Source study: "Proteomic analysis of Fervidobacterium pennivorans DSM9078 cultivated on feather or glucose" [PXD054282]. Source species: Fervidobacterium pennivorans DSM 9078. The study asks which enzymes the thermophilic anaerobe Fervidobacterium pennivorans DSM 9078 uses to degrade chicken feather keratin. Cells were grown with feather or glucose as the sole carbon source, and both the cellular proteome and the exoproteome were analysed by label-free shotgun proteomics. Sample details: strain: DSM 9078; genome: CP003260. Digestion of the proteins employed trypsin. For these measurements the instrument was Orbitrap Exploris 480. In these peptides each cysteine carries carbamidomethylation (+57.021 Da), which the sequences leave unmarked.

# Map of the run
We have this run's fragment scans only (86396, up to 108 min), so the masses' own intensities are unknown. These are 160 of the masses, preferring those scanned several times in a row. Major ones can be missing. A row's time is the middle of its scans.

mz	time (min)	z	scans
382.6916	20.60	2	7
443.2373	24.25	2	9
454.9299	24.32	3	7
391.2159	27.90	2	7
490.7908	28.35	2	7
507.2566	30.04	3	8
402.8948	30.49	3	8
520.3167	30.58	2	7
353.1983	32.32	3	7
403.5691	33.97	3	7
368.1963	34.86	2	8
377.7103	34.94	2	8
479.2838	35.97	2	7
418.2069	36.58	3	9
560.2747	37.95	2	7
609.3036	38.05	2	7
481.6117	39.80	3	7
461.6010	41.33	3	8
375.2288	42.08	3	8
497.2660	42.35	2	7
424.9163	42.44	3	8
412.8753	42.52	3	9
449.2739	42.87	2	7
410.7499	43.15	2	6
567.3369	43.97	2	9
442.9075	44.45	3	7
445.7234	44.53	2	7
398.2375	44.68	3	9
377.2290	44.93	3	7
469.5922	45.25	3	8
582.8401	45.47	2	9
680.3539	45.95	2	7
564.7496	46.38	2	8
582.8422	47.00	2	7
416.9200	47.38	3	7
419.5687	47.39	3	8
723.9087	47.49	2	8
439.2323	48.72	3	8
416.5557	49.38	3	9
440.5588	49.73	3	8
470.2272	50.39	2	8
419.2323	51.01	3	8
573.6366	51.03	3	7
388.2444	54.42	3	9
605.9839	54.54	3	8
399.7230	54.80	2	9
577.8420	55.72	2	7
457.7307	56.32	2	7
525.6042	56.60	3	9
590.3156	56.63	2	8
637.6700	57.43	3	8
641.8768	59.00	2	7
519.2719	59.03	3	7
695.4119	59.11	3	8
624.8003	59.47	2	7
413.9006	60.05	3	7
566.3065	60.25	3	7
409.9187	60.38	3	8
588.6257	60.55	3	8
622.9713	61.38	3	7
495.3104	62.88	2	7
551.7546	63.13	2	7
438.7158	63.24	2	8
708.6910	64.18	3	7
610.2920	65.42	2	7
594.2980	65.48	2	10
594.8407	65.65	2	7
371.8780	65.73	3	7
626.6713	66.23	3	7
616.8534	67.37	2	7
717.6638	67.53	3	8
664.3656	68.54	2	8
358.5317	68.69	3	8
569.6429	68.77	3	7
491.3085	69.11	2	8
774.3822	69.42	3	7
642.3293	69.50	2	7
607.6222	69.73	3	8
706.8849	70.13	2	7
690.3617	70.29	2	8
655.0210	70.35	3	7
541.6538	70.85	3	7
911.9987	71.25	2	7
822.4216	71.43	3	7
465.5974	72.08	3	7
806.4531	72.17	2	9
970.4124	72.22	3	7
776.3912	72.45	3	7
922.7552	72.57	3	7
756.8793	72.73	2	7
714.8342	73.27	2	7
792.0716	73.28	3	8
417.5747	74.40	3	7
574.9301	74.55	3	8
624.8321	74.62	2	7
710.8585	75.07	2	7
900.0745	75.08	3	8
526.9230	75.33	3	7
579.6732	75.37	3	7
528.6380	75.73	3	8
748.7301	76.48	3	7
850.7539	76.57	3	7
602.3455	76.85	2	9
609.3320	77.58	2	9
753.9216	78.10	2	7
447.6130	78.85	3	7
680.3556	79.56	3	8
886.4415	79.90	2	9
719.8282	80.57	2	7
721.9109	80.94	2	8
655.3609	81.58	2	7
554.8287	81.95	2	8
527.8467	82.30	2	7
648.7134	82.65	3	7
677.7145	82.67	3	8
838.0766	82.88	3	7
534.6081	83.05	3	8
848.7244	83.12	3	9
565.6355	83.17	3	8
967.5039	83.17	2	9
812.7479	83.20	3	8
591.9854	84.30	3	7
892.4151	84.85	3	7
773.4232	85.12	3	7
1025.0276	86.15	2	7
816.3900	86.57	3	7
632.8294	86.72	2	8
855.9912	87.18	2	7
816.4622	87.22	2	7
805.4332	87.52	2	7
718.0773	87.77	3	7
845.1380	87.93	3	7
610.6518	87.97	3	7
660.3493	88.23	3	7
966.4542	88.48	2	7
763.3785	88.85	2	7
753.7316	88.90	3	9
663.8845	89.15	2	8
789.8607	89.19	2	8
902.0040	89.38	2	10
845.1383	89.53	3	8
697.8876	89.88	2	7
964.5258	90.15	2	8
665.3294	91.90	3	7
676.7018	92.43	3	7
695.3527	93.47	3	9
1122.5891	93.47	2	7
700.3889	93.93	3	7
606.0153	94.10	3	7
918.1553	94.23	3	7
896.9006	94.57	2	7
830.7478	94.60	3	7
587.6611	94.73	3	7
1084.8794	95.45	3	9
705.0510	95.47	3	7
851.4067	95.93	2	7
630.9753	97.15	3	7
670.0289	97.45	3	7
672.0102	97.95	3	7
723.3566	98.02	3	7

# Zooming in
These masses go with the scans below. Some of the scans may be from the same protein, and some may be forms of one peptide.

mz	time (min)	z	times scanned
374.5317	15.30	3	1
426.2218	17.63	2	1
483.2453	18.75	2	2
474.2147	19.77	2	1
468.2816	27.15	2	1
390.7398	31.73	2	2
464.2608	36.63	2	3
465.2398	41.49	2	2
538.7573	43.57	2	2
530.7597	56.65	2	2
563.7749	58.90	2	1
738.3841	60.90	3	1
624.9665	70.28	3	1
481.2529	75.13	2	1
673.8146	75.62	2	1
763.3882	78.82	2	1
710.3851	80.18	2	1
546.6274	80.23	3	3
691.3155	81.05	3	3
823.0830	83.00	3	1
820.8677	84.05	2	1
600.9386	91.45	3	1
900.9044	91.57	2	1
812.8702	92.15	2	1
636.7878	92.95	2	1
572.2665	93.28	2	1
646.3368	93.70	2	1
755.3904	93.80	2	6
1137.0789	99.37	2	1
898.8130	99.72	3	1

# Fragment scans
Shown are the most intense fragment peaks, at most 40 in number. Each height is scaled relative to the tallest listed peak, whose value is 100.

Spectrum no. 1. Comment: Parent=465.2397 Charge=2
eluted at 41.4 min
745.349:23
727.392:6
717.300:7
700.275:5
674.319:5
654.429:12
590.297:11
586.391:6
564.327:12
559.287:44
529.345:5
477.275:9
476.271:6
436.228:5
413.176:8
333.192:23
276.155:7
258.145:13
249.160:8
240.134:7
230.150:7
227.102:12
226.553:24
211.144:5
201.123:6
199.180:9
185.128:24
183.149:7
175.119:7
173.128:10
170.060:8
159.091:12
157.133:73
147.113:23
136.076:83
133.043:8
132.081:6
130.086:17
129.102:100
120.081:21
Putative IDs:
* ALADPEWK (99%)
Peak annotations: 129.102 [y1-H2O]; 130.086 [y1-NH3]; 147.113 [y1]; 157.133 [a2]; 159.091 [imm(W)]; 185.128 [b2]; 333.192 [y2]; 559.287 [y4]; 674.319 [y5]; 745.349 [y6]

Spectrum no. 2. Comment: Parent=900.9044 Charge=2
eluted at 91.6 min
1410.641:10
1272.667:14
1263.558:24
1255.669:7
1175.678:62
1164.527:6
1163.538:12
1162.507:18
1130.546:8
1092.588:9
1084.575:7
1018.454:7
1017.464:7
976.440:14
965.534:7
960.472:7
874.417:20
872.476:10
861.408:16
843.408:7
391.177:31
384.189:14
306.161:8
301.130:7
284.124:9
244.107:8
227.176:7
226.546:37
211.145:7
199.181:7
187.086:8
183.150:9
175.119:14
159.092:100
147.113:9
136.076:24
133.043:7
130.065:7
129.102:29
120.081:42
Putative IDs:
* FGWFTWDGKEYHLD (90%)
Peak annotations: 120.081 [imm(F)]; 136.076 [imm(Y)]; 159.092 [imm(W)]; 187.086 [b2-H2O]; 244.107 [int GW]; 301.130 [int YH]; 384.189 [y3]; 391.177 [b3]; 843.408 [y7-H2O]; 861.408 [y7]; 976.440 [y8]; 1162.507 [y9]; 1263.558 [y10]; 1410.641 [y11]

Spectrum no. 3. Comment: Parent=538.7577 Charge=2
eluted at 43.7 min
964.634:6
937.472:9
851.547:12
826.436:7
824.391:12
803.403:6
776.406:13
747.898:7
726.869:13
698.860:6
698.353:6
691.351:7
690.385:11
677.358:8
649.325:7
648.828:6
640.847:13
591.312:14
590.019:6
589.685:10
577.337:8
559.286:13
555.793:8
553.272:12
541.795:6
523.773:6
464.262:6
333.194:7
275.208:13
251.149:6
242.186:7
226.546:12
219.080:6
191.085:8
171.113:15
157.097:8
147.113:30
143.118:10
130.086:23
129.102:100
Relative to scan 1, this peptide measures about 147.04 Da heavier. Shared peaks include scan 1's y1, y2 and y4.
Putative IDs:
* M(+15.99)ALADPEWK (99%)
Peak annotations: 129.102 [y1-H2O]; 130.086 [y1-NH3]; 147.113 [y1]; 191.085 [a2]; 219.080 [b2]; 333.194 [y2]; 559.286 [y4]

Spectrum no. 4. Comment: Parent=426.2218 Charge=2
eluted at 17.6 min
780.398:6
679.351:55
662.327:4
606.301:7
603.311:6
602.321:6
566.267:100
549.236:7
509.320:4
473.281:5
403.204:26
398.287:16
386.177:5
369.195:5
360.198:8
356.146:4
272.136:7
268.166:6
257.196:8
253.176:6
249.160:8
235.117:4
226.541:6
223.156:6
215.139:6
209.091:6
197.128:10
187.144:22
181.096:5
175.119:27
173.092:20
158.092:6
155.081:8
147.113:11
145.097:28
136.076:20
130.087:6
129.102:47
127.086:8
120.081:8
Putative IDs:
* ATIYNNR (99%)
Peak annotations: 136.076 [imm(Y)]; 145.097 [a2]; 155.081 [b2-H2O]; 158.092 [y1-NH3]; 173.092 [b2]; 175.119 [y1]; 187.144 [int TI-CO]; 197.128 [int TI-H2O]; 215.139 [int TI]; 268.166 [b3-H2O]; 272.136 [y2-NH3]; 386.177 [y3-NH3]; 403.204 [y3]; 549.236 [y4-NH3]; 566.267 [y4]; 662.327 [y5-NH3]; 679.351 [y5]; 780.398 [y6]

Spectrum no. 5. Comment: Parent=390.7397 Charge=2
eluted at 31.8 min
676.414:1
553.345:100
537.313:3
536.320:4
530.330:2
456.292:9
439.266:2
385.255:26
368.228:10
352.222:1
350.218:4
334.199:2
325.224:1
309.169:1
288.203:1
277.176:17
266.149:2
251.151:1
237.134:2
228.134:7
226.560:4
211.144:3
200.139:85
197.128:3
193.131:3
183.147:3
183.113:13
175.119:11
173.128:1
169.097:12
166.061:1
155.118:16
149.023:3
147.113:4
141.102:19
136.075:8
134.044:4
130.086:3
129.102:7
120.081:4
Putative IDs:
* NIPAPIR (90%)
Peak annotations: 141.102 [int PA-CO]; 169.097 [int PA]; 175.119 [y1]; 200.139 [a2]; 211.144 [int IP]; 228.134 [b2]; 266.149 [int PAP]; 277.176 [y5²⁺]; 288.203 [y2]; 368.228 [y3-NH3]; 385.255 [y3]; 439.266 [y4-NH3]; 456.292 [y4]; 536.320 [y5-NH3]; 553.345 [y5]

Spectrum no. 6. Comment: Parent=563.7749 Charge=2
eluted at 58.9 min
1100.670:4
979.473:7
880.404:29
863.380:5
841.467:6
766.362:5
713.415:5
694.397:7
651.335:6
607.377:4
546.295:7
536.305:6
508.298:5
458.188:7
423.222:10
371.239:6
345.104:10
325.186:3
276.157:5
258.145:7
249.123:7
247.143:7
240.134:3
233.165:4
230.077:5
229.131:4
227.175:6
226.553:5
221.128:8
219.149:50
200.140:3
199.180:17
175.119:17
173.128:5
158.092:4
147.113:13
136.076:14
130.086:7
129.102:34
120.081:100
Putative IDs:
* FVNDDLFEK (99%)
Peak annotations: 120.081 [imm(F)]; 129.102 [y1-H2O]; 130.086 [y1-NH3]; 147.113 [y1]; 219.149 [a2]; 229.131 [b2-H2O]; 230.077 [int ND]; 247.143 [b2]; 258.145 [y2-H2O]; 276.157 [y2]; 345.104 [int NDD]; 423.222 [y3]; 458.188 [int NDDL]; 536.305 [y4]; 651.335 [y5]; 766.362 [y6]; 863.380 [y7-NH3]; 880.404 [y7]; 979.473 [y8]

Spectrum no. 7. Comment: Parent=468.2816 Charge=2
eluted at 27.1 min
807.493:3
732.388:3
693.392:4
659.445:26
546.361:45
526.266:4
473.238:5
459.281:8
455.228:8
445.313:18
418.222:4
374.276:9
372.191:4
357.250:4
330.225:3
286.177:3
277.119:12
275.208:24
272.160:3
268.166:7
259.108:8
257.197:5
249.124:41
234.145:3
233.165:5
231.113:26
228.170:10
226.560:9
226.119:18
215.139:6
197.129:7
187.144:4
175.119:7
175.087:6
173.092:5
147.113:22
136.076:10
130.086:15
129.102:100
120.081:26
Putative IDs:
* EFLTAVKK (99%)
Peak annotations: 120.081 [imm(F)]; 129.102 [y1-H2O]; 130.086 [y1-NH3]; 147.113 [y1]; 173.092 [int TA]; 187.144 [int LT-CO]; 197.129 [int LT-H2O]; 215.139 [int LT]; 228.170 [int VK]; 249.124 [a2]; 257.197 [y2-H2O]; 259.108 [b2-H2O]; 268.166 [int LTA-H2O]; 272.160 [int TAV]; 275.208 [y2]; 277.119 [b2]; 286.177 [int LTA]; 330.225 [y6²⁺]; 357.250 [y3-NH3]; 372.191 [b3-H2O]; 374.276 [y3]; 445.313 [y4]; 459.281 [precursor-H2O²⁺]; 473.238 [b4-H2O]; 546.361 [y5]; 659.445 [y6]

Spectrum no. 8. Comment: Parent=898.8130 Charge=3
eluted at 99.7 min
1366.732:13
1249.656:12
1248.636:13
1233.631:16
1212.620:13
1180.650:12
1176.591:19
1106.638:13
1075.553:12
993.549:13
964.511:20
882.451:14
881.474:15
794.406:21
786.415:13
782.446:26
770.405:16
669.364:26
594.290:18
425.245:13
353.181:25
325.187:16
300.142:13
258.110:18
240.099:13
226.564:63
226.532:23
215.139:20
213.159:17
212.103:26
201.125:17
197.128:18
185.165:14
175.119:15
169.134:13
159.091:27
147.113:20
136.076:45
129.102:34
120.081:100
Putative IDs:
* LPDVIMIPNIPMALTNDWALDLTK (90%)
Peak annotations: 129.102 [y1-H2O]; 147.113 [y1]; 159.091 [imm(W)]; 325.187 [int IPN]; 425.245 [b4]; 669.364 [b6]; 782.446 [b7]; 993.549 [b9]; 1075.553 [y9]; 1106.638 [b10]; 1176.591 [y10]; 1233.631 [y22-H2O²⁺]

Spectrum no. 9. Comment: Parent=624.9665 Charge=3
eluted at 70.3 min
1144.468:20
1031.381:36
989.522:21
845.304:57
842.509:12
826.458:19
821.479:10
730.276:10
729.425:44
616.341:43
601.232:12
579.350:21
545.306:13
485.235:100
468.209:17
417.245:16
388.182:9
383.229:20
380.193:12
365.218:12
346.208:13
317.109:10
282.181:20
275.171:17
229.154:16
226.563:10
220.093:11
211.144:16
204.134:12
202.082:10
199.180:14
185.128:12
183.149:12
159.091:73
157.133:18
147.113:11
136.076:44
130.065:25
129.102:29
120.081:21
Putative IDs:
* HEGNYEDWLIAQAAAGK (99%)
Peak annotations: 129.102 [y1-H2O]; 136.076 [imm(Y)]; 147.113 [y1]; 157.133 [int IA-CO]; 159.091 [imm(W)]; 185.128 [int IA]; 204.134 [y2]; 275.171 [y3]; 346.208 [y4]; 365.218 [y8²⁺]; 417.245 [y5]; 545.306 [y6]; 601.232 [b5]; 616.341 [y7]; 729.425 [y8]; 730.276 [b6]; 842.509 [y9]; 845.304 [b7]; 1031.381 [b8]; 1144.468 [b9]

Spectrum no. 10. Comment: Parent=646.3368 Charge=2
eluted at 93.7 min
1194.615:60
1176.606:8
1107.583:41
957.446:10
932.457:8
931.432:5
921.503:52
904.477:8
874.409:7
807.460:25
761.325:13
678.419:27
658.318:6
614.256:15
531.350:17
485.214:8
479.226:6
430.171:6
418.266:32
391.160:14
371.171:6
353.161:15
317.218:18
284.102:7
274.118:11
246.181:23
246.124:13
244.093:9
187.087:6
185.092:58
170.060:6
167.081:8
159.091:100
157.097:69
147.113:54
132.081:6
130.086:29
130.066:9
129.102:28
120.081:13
Putative IDs:
* PSWNEFLTAVK (99%)
Peak annotations: 120.081 [imm(F)]; 129.102 [y1-H2O]; 130.086 [y1-NH3]; 147.113 [y1]; 157.097 [a2]; 159.091 [imm(W)]; 167.081 [b2-H2O]; 185.092 [b2]; 244.093 [int NE]; 246.124 [int SW-CO]; 246.181 [y2]; 274.118 [int SW]; 317.218 [y3]; 353.161 [b3-H2O]; 371.171 [b3]; 391.160 [int NEF]; 418.266 [y4]; 430.171 [int WNE]; 485.214 [b4]; 531.350 [y5]; 614.256 [b5]; 678.419 [y6]; 761.325 [b6]; 807.460 [y7]; 874.409 [b7]; 904.477 [y8-NH3]; 921.503 [y8]; 957.446 [b8-H2O]; 1107.583 [y9]; 1176.606 [y10-H2O]; 1194.615 [y10]

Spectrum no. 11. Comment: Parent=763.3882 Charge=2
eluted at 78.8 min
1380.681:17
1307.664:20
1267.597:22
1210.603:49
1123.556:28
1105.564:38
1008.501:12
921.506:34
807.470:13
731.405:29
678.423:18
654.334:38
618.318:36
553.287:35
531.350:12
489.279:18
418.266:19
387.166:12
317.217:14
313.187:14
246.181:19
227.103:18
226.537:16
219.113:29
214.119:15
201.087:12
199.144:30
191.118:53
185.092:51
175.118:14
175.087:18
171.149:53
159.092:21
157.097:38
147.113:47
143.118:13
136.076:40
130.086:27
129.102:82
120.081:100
Against scan 10, the neutral mass is about 234.10 Da heavier. Recurring here: that scan's y1, y2, y3, y4, y5, y6, y7 and y8.
Putative IDs:
* FAPSW(+15.99)NEFLTAVK (75%)
Peak annotations: 120.081 [imm(F)]; 129.102 [y1-H2O]; 130.086 [y1-NH3]; 147.113 [y1]; 157.097 [int PS-CO]; 159.092 [imm(W)]; 185.092 [int PS]; 191.118 [a2]; 219.113 [b2]; 246.181 [y2]; 317.217 [y3]; 387.166 [int PSW(+15.99)]; 418.266 [y4]; 531.350 [y5]; 553.287 [y9-H2O²⁺]; 654.334 [y11²⁺]; 678.423 [y6]; 807.470 [y7]; 921.506 [y8]; 1105.564 [y9-H2O]; 1210.603 [y10]; 1307.664 [y11]

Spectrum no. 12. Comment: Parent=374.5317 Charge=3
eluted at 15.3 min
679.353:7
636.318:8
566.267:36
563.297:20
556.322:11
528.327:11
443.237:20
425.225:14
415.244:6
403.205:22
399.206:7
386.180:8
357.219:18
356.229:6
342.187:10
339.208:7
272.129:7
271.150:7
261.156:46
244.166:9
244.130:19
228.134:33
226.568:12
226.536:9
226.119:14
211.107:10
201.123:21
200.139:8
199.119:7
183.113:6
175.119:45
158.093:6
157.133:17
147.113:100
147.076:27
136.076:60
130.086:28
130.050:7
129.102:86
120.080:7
Relative to scan 4, this peptide measures about 270.14 Da heavier. Shared peaks include that scan's y1, y3, y4 and y5. Moved by the same mass: scan 4's b2 to 443.237 (b4 here).
Putative IDs:
* RNATIYNNR (99%)
Peak annotations: 136.076 [imm(Y)]; 158.093 [y1-NH3]; 175.119 [y1]; 271.150 [b2]; 342.187 [b3]; 386.180 [y3-NH3]; 403.205 [y3]; 415.244 [a4]; 425.225 [b4-H2O]; 443.237 [b4]; 528.327 [a5]; 556.322 [b5]; 566.267 [y4]; 679.353 [y5]

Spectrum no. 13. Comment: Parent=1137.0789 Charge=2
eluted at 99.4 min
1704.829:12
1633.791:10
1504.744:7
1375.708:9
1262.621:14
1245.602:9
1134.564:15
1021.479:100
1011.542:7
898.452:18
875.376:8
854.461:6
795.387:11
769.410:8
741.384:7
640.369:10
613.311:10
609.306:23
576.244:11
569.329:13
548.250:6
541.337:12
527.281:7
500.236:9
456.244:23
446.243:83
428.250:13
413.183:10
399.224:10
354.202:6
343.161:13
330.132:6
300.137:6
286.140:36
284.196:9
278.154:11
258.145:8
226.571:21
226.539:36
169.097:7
Putative IDs:
* DGIIGLAEEIQIPEWYPAMK (99%)
Peak annotations: 169.097 [int PA]; 258.145 [a3]; 278.154 [y2]; 284.196 [int GII]; 286.140 [b3]; 300.137 [int PAM]; 330.132 [int AEE]; 399.224 [b4]; 413.183 [int PEW]; 428.250 [a5]; 446.243 [y4]; 456.244 [b5]; 500.236 [int EEIQ]; 541.337 [a6]; 569.329 [b6]; 576.244 [int PEWY]; 609.306 [y5]; 640.369 [b7]; 769.410 [b8]; 795.387 [y6]; 898.452 [b9]; 1011.542 [b10]; 1021.479 [y8]; 1134.564 [y9]; 1245.602 [y10-NH3]; 1262.621 [y10]; 1375.708 [y11]; 1504.744 [y12]; 1633.791 [y13]; 1704.829 [y14]

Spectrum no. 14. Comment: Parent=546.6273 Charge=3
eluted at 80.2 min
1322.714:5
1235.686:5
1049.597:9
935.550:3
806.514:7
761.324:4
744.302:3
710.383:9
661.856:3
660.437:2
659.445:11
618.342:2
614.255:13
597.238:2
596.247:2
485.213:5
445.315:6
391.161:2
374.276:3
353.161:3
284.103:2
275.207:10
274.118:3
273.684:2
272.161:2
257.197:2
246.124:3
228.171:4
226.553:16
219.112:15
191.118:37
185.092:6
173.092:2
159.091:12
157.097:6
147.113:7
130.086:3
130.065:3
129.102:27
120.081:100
Against scan 7, the neutral mass is about 702.31 Da heavier. Shared peaks include scan 7's y1, y2, y3, y4 and y6.
Putative IDs:
* FAPSWNEFLTAVKK (99%)
Peak annotations: 120.081 [imm(F)]; 129.102 [y1-H2O]; 130.086 [y1-NH3]; 147.113 [y1]; 157.097 [int PS-CO]; 159.091 [imm(W)]; 173.092 [int TA]; 185.092 [int PS]; 191.118 [a2]; 219.112 [b2]; 228.171 [int VK]; 246.124 [int SW-CO]; 257.197 [y2-H2O]; 272.161 [int TAV]; 273.684 [y5²⁺]; 274.118 [int SW]; 275.207 [y2]; 374.276 [y3]; 391.161 [int NEF]; 445.315 [y4]; 485.213 [int PSWN]; 614.255 [int PSWNE]; 618.342 [y10²⁺]; 659.445 [y6]; 661.856 [y11²⁺]; 710.383 [y12²⁺]; 761.324 [int PSWNEF]; 806.514 [y7]; 935.550 [y8]; 1049.597 [y9]; 1235.686 [y10]; 1322.714 [y11]

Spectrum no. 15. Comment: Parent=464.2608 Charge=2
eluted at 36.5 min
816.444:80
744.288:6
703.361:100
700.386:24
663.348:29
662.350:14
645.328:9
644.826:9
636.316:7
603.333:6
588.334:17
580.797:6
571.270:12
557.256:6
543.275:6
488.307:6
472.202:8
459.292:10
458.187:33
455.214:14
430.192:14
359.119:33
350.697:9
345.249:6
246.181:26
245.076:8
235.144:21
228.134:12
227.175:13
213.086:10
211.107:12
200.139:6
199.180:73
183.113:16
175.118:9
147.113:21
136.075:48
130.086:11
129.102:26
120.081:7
Putative IDs:
* LNPDIEVK (99%)
Peak annotations: 129.102 [y1-H2O]; 130.086 [y1-NH3]; 147.113 [y1]; 200.139 [a2]; 211.107 [b2-NH3]; 228.134 [b2]; 246.181 [y2]; 350.697 [y6²⁺]; 488.307 [y4]; 603.333 [y5]; 700.386 [y6]

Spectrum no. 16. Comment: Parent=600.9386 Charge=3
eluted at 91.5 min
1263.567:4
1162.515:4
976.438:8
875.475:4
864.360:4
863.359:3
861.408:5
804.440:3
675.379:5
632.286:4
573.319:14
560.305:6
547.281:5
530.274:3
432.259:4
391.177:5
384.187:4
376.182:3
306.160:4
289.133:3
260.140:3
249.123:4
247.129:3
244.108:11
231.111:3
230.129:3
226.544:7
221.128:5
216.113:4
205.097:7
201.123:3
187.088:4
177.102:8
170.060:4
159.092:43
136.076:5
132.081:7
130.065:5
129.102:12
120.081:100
The same neutral mass as scan 2, in a different charge state and at about the same time. Shared peaks include that scan's b3, y3, y7, y8, y9 and y10.
Putative IDs:
* FGWFTWDGKEYHLD (99%)
Peak annotations: 120.081 [imm(F)]; 136.076 [imm(Y)]; 159.092 [imm(W)]; 177.102 [a2]; 187.088 [b2-H2O]; 205.097 [b2]; 216.113 [int GW-CO]; 221.128 [int FT-CO]; 231.111 [int FT-H2O]; 244.108 [int GW]; 247.129 [y2]; 249.123 [int FT]; 384.187 [y3]; 391.177 [b3]; 632.286 [y10²⁺]; 861.408 [y7]; 976.438 [y8]; 1162.515 [y9]; 1263.567 [y10]

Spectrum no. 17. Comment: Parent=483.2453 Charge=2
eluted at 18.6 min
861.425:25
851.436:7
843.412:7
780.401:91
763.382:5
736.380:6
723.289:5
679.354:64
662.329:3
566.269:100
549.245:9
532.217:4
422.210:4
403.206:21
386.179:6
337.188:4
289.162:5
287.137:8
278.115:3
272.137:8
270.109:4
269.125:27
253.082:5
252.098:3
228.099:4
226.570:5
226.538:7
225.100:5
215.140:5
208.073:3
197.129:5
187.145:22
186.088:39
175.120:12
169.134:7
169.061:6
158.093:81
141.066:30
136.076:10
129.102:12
Compared with scan 4, the neutral mass is about 114.05 Da heavier. Recurring here: scan 4's y1, y3, y4, y5 and y6. Shifted by that mass: that scan's b2 to 287.137 (b3 here).
Putative IDs:
* NATIYNNR (99%)
Peak annotations: 136.076 [imm(Y)]; 158.093 [a2]; 169.061 [b2-NH3]; 175.120 [y1]; 186.088 [b2]; 187.145 [int TI-CO]; 197.129 [int TI-H2O]; 215.140 [int TI]; 269.125 [b3-H2O]; 270.109 [b3-NH3]; 272.137 [y2-NH3]; 278.115 [int YN]; 287.137 [b3]; 289.162 [y2]; 386.179 [y3-NH3]; 403.206 [y3]; 549.245 [y4-NH3]; 566.269 [y4]; 662.329 [y5-NH3]; 679.354 [y5]; 763.382 [y6-NH3]; 780.401 [y6]; 851.436 [y7]

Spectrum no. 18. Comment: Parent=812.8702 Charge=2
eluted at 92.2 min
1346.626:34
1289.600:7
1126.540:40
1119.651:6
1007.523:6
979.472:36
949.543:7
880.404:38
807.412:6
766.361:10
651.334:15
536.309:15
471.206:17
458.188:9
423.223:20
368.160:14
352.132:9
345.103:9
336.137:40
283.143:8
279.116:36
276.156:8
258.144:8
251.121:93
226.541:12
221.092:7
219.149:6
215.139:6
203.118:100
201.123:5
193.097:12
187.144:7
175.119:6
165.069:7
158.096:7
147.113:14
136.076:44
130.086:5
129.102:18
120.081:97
Against scan 6, this peptide measures about 498.19 Da heavier. Recurring here: scan 6's y1, y2, y3, y4, y5, y6, y7 and y8.
Putative IDs:
* FMGYFVNDDLFEK (99%)
Peak annotations: 120.081 [imm(F)]; 129.102 [y1-H2O]; 130.086 [y1-NH3]; 136.076 [imm(Y)]; 147.113 [y1]; 193.097 [int GY-CO]; 221.092 [int GY]; 251.121 [a2]; 258.144 [y2-H2O]; 276.156 [y2]; 279.116 [b2]; 336.137 [b3]; 345.103 [int NDD]; 352.132 [int MGY]; 368.160 [int GYF]; 423.223 [y3]; 458.188 [int NDDL]; 536.309 [y4]; 651.334 [y5]; 766.361 [y6]; 880.404 [y7]; 979.472 [y8]; 1126.540 [y9]; 1289.600 [y10]; 1346.626 [y11]

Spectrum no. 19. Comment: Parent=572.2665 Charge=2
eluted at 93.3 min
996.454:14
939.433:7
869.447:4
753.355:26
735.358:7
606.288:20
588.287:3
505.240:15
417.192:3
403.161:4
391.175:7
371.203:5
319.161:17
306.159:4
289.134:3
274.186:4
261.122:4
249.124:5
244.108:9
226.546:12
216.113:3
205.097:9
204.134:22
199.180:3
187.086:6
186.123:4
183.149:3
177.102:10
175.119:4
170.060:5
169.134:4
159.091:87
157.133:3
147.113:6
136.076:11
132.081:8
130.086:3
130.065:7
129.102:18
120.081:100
Compared with scan 16, the neutral mass is about 657.28 Da lighter. Recurring here: that scan's b2 and b3. Moved by the same mass: scan 16's y7 to 204.134 (y2 here), y8 to 319.161 (y3 here), y9 to 505.240 (y4 here), y10 to 606.288 (y5 here).
Putative IDs:
* FGWFTWDGK (99%)
Peak annotations: 120.081 [imm(F)]; 129.102 [y1-H2O]; 130.086 [y1-NH3]; 147.113 [y1]; 159.091 [imm(W)]; 177.102 [a2]; 186.123 [y2-H2O]; 187.086 [b2-H2O]; 204.134 [y2]; 205.097 [b2]; 216.113 [int GW-CO]; 244.108 [int GW]; 249.124 [int FT]; 319.161 [y3]; 391.175 [b3]; 403.161 [int TWD]; 505.240 [y4]; 606.288 [y5]; 753.355 [y6]; 939.433 [y7]; 996.454 [y8]

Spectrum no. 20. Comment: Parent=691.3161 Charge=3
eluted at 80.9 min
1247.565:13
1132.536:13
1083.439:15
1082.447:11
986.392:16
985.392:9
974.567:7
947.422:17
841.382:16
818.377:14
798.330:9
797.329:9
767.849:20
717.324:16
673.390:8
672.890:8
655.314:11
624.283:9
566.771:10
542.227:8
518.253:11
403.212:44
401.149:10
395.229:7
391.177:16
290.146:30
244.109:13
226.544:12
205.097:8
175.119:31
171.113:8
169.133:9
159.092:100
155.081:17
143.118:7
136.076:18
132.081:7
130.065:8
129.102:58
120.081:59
Against scan 2, the neutral mass is about 271.13 Da heavier. The peaks in common include that scan's b3. Shifted by that mass: scan 2's y3 to 655.314 (y5 here), y7 to 1132.536 (y9 here), y8 to 1247.565 (y10 here).
Putative IDs:
* FGWFTWDGKEYHLDDR (99%)
Peak annotations: 120.081 [imm(F)]; 136.076 [imm(Y)]; 159.092 [imm(W)]; 175.119 [y1]; 205.097 [b2]; 244.109 [int GW]; 290.146 [y2]; 391.177 [b3]; 518.253 [y4]; 566.771 [y9²⁺]; 624.283 [y10²⁺]; 655.314 [y5]; 717.324 [y11²⁺]; 767.849 [y12²⁺]; 818.377 [y6]; 841.382 [y13²⁺]; 947.422 [y7]; 1132.536 [y9]; 1247.565 [y10]

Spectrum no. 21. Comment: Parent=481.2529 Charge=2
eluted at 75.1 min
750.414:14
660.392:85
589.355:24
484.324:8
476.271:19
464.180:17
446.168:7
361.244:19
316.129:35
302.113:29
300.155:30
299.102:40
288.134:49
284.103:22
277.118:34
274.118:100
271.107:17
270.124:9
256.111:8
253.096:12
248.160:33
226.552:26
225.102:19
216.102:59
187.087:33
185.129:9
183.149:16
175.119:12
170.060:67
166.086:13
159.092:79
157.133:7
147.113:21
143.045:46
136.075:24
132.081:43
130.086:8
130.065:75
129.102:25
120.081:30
Putative IDs:
* DWALDLTK (99%)
Peak annotations: 129.102 [y1-H2O]; 130.086 [y1-NH3]; 147.113 [y1]; 159.092 [imm(W)]; 248.160 [y2]; 274.118 [a2]; 284.103 [b2-H2O]; 300.155 [int ALD]; 302.113 [b2]; 361.244 [y3]; 476.271 [y4]; 589.355 [y5]; 660.392 [y6]

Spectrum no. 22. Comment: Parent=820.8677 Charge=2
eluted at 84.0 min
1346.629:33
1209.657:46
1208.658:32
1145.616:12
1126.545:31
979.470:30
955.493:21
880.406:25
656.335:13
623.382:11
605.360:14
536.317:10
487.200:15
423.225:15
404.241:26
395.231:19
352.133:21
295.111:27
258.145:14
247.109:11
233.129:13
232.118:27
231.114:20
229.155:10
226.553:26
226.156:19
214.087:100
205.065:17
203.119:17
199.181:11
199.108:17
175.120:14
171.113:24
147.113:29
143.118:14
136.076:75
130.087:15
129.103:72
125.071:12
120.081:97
Relative to scan 18, the neutral mass is about 16.00 Da heavier. Recurring here: that scan's y1, y3, y7, y8, y9 and y11. Shifted by that mass: scan 18's b2 to 295.111, b3 to 352.133.
Putative IDs:
* FM(+15.99)GYFVNDDLFEK (99%)
Peak annotations: 120.081 [imm(F)]; 129.103 [y1-H2O]; 130.087 [y1-NH3]; 136.076 [imm(Y)]; 147.113 [y1]; 231.114 [b2-CH4SO]; 258.145 [y2-H2O]; 295.111 [b2]; 352.133 [b3]; 423.225 [y3]; 880.406 [y7]; 979.470 [y8]; 1126.545 [y9]; 1346.629 [y11]

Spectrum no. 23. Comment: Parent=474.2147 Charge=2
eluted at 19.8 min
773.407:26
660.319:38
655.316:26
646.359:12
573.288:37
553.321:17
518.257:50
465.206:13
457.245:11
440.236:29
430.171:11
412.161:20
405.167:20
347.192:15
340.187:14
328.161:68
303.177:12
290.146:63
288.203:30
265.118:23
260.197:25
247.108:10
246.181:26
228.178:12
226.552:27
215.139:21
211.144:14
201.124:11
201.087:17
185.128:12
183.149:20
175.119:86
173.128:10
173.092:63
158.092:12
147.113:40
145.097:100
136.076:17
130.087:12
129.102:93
Compared with scan 20, this peptide measures about 1124.51 Da lighter. The peaks in common include scan 20's y1, y2, y4 and y5.
Putative IDs:
* EYHLDDR (98%)
Peak annotations: 136.076 [imm(Y)]; 158.092 [y1-NH3]; 175.119 [y1]; 265.118 [a2]; 290.146 [y2]; 328.161 [y5²⁺]; 412.161 [b3-H2O]; 430.171 [b3]; 465.206 [precursor-H2O²⁺]; 518.257 [y4]; 655.316 [y5]

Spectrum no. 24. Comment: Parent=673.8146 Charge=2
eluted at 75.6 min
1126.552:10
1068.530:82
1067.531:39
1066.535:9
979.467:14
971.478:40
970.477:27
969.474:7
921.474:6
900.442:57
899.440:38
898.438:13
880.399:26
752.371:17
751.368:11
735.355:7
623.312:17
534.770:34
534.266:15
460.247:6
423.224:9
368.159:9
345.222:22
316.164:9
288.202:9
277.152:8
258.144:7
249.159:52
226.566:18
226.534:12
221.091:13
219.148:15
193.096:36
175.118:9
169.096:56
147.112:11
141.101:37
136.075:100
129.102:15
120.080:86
Against scan 6, the neutral mass is about 220.08 Da heavier. The peaks in common include that scan's y1, y3, y7 and y8.
Putative IDs:
* GYFVNDDLFEK (75%)
Peak annotations: 120.080 [imm(F)]; 129.102 [y1-H2O]; 136.075 [imm(Y)]; 147.112 [y1]; 193.096 [a2]; 221.091 [b2]; 258.144 [y2-H2O]; 368.159 [b3]; 423.224 [y3]; 880.399 [y7]; 979.467 [y8]

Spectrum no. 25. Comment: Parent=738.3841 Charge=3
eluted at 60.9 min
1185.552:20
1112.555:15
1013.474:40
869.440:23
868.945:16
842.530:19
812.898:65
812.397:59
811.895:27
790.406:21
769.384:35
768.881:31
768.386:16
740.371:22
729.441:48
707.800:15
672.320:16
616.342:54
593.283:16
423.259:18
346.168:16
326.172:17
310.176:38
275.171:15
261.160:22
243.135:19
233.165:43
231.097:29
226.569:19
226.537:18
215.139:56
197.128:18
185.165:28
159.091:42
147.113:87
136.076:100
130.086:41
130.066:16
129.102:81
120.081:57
Relative to scan 9, this peptide measures about 340.25 Da heavier. Recurring here: that scan's y1, y3 and y7. Moved by the same mass: scan 9's b7 to 1185.552 (b10 here).
Putative IDs:
* IVKHEGNYEDWLIAQAAAGK (60%)
Peak annotations: 129.102 [y1-H2O]; 130.086 [y1-NH3]; 136.076 [imm(Y)]; 147.113 [y1]; 159.091 [imm(W)]; 185.165 [a2]; 275.171 [y3]; 593.283 [b10²⁺]; 616.342 [y7]; 790.406 [b13-H2O²⁺]; 1185.552 [b10]

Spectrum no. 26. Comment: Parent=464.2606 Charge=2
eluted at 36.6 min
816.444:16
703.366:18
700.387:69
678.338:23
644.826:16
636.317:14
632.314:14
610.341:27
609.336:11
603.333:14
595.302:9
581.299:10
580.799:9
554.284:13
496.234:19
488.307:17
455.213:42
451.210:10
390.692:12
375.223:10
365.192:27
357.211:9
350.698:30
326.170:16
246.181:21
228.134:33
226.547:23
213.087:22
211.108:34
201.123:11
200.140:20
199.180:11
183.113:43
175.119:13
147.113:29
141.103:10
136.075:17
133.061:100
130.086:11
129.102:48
The same precursor as scan 15 and at about the same time. Shared peaks include that scan's b2, y1, y2, y4, y5, y6 and y6²⁺.
Putative IDs:
* LNPDIEVK (99%)
Peak annotations: 129.102 [y1-H2O]; 130.086 [y1-NH3]; 147.113 [y1]; 200.140 [a2]; 211.108 [b2-NH3]; 228.134 [b2]; 246.181 [y2]; 326.170 [int PDI]; 350.698 [y6²⁺]; 357.211 [y3-H2O]; 375.223 [y3]; 455.213 [int PDIE]; 488.307 [y4]; 554.284 [int PDIEV]; 603.333 [y5]; 700.387 [y6]

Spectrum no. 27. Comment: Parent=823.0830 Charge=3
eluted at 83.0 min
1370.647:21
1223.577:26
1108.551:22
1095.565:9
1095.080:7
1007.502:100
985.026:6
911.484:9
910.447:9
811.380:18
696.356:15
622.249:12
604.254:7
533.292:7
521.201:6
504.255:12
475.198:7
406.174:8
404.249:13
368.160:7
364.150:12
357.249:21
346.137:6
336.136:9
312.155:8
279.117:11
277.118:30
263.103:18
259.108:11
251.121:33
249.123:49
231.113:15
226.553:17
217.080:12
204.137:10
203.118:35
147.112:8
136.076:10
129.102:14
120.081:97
Compared with scan 18, this peptide measures about 842.50 Da heavier. Shared peaks include that scan's b2, b3 and y1.
Putative IDs:
* FMGYFVNDDLFEKYNVKPLK (90%)
Peak annotations: 120.081 [imm(F)]; 129.102 [y1-H2O]; 136.076 [imm(Y)]; 147.112 [y1]; 251.121 [a2]; 279.117 [b2]; 336.136 [b3]; 357.249 [y3]; 368.160 [int GYF]; 911.484 [y15²⁺]; 985.026 [y16²⁺]; 1095.080 [y18²⁺]

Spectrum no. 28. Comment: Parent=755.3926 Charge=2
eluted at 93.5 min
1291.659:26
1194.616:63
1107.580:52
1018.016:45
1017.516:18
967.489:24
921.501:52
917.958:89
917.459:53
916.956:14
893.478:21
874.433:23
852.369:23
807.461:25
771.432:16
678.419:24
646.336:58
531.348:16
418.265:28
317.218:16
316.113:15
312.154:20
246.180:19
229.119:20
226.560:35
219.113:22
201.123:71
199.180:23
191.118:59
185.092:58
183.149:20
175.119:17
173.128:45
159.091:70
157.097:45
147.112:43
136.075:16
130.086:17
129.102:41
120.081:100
Against scan 14, this peptide measures about 128.09 Da lighter. Shared peaks include that scan's b2 and y1. Shifted by that mass: that scan's y3 to 246.180 (y2 here), y4 to 317.218 (y3 here), y6 to 531.348 (y5 here), y7 to 678.419 (y6 here), y8 to 807.461 (y7 here).
Putative IDs:
* FAPSWNEFLTAVK (99%)
Peak annotations: 120.081 [imm(F)]; 129.102 [y1-H2O]; 130.086 [y1-NH3]; 147.112 [y1]; 157.097 [int PS-CO]; 159.091 [imm(W)]; 185.092 [int PS]; 191.118 [a2]; 219.113 [b2]; 246.180 [y2]; 317.218 [y3]; 418.265 [y4]; 531.348 [y5]; 646.336 [y11²⁺]; 678.419 [y6]; 807.461 [y7]; 921.501 [y8]; 1107.580 [y9]; 1194.616 [y10]; 1291.659 [y11]

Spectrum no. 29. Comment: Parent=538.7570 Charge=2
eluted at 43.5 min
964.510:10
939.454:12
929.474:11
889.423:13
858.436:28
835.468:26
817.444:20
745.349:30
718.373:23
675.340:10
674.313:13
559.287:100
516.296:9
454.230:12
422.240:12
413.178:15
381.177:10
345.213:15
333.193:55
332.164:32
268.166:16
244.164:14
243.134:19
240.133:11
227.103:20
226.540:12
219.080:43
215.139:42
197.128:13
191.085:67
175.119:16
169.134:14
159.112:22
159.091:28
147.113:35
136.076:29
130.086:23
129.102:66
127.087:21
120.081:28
Same precursor as scan 3 and at about the same time. Recurring here: scan 3's b2, y1, y2 and y4.
Putative IDs:
* M(+15.99)ALADPEWK (99%)
Peak annotations: 129.102 [y1-H2O]; 130.086 [y1-NH3]; 147.113 [y1]; 159.091 [imm(W)]; 191.085 [a2]; 219.080 [b2]; 227.103 [int PE]; 268.166 [b3-CH4SO]; 332.164 [b3]; 333.193 [y2]; 454.230 [b5-CH4SO]; 559.287 [y4]; 674.313 [y5]; 745.349 [y6]; 858.436 [y7]; 929.474 [y8]

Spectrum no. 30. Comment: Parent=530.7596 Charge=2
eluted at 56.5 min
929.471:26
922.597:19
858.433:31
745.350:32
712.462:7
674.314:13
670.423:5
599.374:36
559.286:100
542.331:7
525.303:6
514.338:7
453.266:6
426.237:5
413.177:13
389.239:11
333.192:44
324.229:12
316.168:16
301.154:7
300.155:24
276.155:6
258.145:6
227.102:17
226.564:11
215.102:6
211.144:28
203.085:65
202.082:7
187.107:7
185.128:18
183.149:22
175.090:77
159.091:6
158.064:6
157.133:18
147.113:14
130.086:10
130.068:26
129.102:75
Against scan 29, this peptide measures about 15.99 Da lighter. The peaks in common include scan 29's y1, y2, y4, y5, y6, y7 and y8. Moved by the same mass: scan 29's b2 to 203.085, b3 to 316.168.
Putative IDs:
* MALADPEWK (99%)
Peak annotations: 129.102 [y1-H2O]; 130.086 [y1-NH3]; 147.113 [y1]; 157.133 [int AL-CO]; 159.091 [imm(W)]; 175.090 [a2]; 185.128 [int AL]; 203.085 [b2]; 227.102 [int PE]; 300.155 [int LAD]; 316.168 [b3]; 333.192 [y2]; 559.286 [y4]; 674.314 [y5]; 745.350 [y6]; 858.433 [y7]; 929.471 [y8]

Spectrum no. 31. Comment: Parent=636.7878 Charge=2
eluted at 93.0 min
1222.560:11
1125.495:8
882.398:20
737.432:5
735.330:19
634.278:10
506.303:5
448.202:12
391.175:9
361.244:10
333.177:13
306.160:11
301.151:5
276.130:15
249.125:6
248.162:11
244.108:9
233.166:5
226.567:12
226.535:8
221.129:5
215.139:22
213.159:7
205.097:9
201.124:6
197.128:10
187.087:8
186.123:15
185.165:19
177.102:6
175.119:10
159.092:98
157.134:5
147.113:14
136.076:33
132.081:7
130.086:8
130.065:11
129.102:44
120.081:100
Compared with scan 19, this peptide measures about 129.04 Da heavier. Recurring here: scan 19's b2 and b3. Shifted by that mass: that scan's y2 to 333.177 (y3 here), y3 to 448.202 (y4 here), y4 to 634.278 (y5 here), y5 to 735.330 (y6 here), y6 to 882.398 (y7 here).
Putative IDs:
* FGWFTWDGKE (99%)
Peak annotations: 120.081 [imm(F)]; 159.092 [imm(W)]; 177.102 [a2]; 186.123 [int GK]; 187.087 [b2-H2O]; 205.097 [b2]; 221.129 [int FT-CO]; 244.108 [int GW]; 249.125 [int FT]; 301.151 [int DGK]; 333.177 [y3]; 391.175 [b3]; 448.202 [y4]; 634.278 [y5]; 735.330 [y6]; 882.398 [y7]

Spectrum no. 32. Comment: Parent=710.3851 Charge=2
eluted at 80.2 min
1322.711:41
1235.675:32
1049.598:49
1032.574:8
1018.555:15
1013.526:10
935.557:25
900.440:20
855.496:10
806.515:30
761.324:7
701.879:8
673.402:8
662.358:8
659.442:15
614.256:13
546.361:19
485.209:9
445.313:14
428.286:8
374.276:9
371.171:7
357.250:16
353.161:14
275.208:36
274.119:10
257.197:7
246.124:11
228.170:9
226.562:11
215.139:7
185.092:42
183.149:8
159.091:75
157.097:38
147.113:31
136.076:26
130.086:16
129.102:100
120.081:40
Compared with scan 10, the neutral mass is about 128.10 Da heavier. The peaks in common include that scan's b2, b3, b4, b5, b6 and y1. Moved by the same mass: scan 10's y2 to 374.276 (y3 here), y3 to 445.313 (y4 here), y4 to 546.361 (y5 here), y5 to 659.442 (y6 here), y6 to 806.515 (y7 here).
Putative IDs:
* PSWNEFLTAVKK (99%)
Peak annotations: 120.081 [imm(F)]; 129.102 [y1-H2O]; 130.086 [y1-NH3]; 147.113 [y1]; 157.097 [a2]; 159.091 [imm(W)]; 185.092 [b2]; 215.139 [int LT]; 228.170 [int VK]; 246.124 [int SW-CO]; 257.197 [y2-H2O]; 274.119 [int SW]; 275.208 [y2]; 353.161 [b3-H2O]; 357.250 [y3-NH3]; 371.171 [b3]; 374.276 [y3]; 428.286 [y4-NH3]; 445.313 [y4]; 485.209 [b4]; 546.361 [y5]; 614.256 [b5]; 659.442 [y6]; 761.324 [b6]; 806.515 [y7]; 935.557 [y8]; 1032.574 [y9-NH3]; 1049.598 [y9]; 1235.675 [y10]; 1322.711 [y11]

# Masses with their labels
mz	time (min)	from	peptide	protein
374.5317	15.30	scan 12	RNATIYNNR	Carbohydrate ABC transporter substrate-binding protein, CUT1 family (H9UBN8)
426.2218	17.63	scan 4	ATIYNNR	Carbohydrate ABC transporter substrate-binding protein, CUT1 family (H9UBN8)
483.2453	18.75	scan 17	NATIYNNR	Carbohydrate ABC transporter substrate-binding protein, CUT1 family (H9UBN8)
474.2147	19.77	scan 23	EYHLDDR	Carbohydrate ABC transporter substrate-binding protein, CUT1 family (H9UBN8)
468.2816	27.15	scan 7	EFLTAVKK	Carbohydrate ABC transporter substrate-binding protein, CUT1 family (H9UBN8)
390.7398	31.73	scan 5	NIPAPIR	Carbohydrate ABC transporter substrate-binding protein, CUT1 family (H9UBN8)
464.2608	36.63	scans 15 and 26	LNPDIEVK	Carbohydrate ABC transporter substrate-binding protein, CUT1 family (H9UBN8)
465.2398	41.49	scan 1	ALADPEWK	Carbohydrate ABC transporter substrate-binding protein, CUT1 family (H9UBN8)
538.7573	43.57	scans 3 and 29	M(+15.99)ALADPEWK	Carbohydrate ABC transporter substrate-binding protein, CUT1 family (H9UBN8)
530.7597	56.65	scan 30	MALADPEWK	Carbohydrate ABC transporter substrate-binding protein, CUT1 family (H9UBN8)
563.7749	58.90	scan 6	FVNDDLFEK	Carbohydrate ABC transporter substrate-binding protein, CUT1 family (H9UBN8)
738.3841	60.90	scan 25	IVKHEGNYEDWLIAQAAAGK (uncertain)	Carbohydrate ABC transporter substrate-binding protein, CUT1 family (H9UBN8), if the peptide is right
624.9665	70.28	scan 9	HEGNYEDWLIAQAAAGK	Carbohydrate ABC transporter substrate-binding protein, CUT1 family (H9UBN8)
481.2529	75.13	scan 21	DWALDLTK	Carbohydrate ABC transporter substrate-binding protein, CUT1 family (H9UBN8)
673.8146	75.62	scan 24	GYFVNDDLFEK (uncertain)	Carbohydrate ABC transporter substrate-binding protein, CUT1 family (H9UBN8), if the peptide is right
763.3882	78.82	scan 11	FAPSW(+15.99)NEFLTAVK (uncertain)	Carbohydrate ABC transporter substrate-binding protein, CUT1 family (H9UBN8), if the peptide is right
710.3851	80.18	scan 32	PSWNEFLTAVKK	Carbohydrate ABC transporter substrate-binding protein, CUT1 family (H9UBN8)
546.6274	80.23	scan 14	FAPSWNEFLTAVKK	Carbohydrate ABC transporter substrate-binding protein, CUT1 family (H9UBN8)
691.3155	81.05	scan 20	FGWFTWDGKEYHLDDR	Carbohydrate ABC transporter substrate-binding protein, CUT1 family (H9UBN8)
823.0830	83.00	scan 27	FMGYFVNDDLFEKYNVKPLK	Carbohydrate ABC transporter substrate-binding protein, CUT1 family (H9UBN8)
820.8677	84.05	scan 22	FM(+15.99)GYFVNDDLFEK	Carbohydrate ABC transporter substrate-binding protein, CUT1 family (H9UBN8)
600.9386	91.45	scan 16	FGWFTWDGKEYHLD	Carbohydrate ABC transporter substrate-binding protein, CUT1 family (H9UBN8)
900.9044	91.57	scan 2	FGWFTWDGKEYHLD	Carbohydrate ABC transporter substrate-binding protein, CUT1 family (H9UBN8)
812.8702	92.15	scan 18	FMGYFVNDDLFEK	Carbohydrate ABC transporter substrate-binding protein, CUT1 family (H9UBN8)
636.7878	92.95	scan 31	FGWFTWDGKE	Carbohydrate ABC transporter substrate-binding protein, CUT1 family (H9UBN8)
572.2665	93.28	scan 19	FGWFTWDGK	Carbohydrate ABC transporter substrate-binding protein, CUT1 family (H9UBN8)
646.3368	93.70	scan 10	PSWNEFLTAVK	Carbohydrate ABC transporter substrate-binding protein, CUT1 family (H9UBN8)
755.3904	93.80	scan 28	FAPSWNEFLTAVK	Carbohydrate ABC transporter substrate-binding protein, CUT1 family (H9UBN8)
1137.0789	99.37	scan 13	DGIIGLAEEIQIPEWYPAMK	Carbohydrate ABC transporter substrate-binding protein, CUT1 family (H9UBN8)
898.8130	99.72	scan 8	LPDVIMIPNIPMALTNDWALDLTK	Carbohydrate ABC transporter substrate-binding protein, CUT1 family (H9UBN8)

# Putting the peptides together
- Scans 1, 2, 3, 4, 5, 6, 7, 8, 9, 10, 12, 13, 14, 15, 16, 17, 18, 19, 20, 21, 22, 23, 26, 27, 28, 29, 30, 31 and 32: 24 peptides of Carbohydrate ABC transporter substrate-binding protein, CUT1 family (Ferpe_0815, H9UBN8). These scans cover residues 45-52, 56-120, 130-163, 169-188 and 192-207 of its 434 residues. Scans 11, 24 and 25 may belong here too.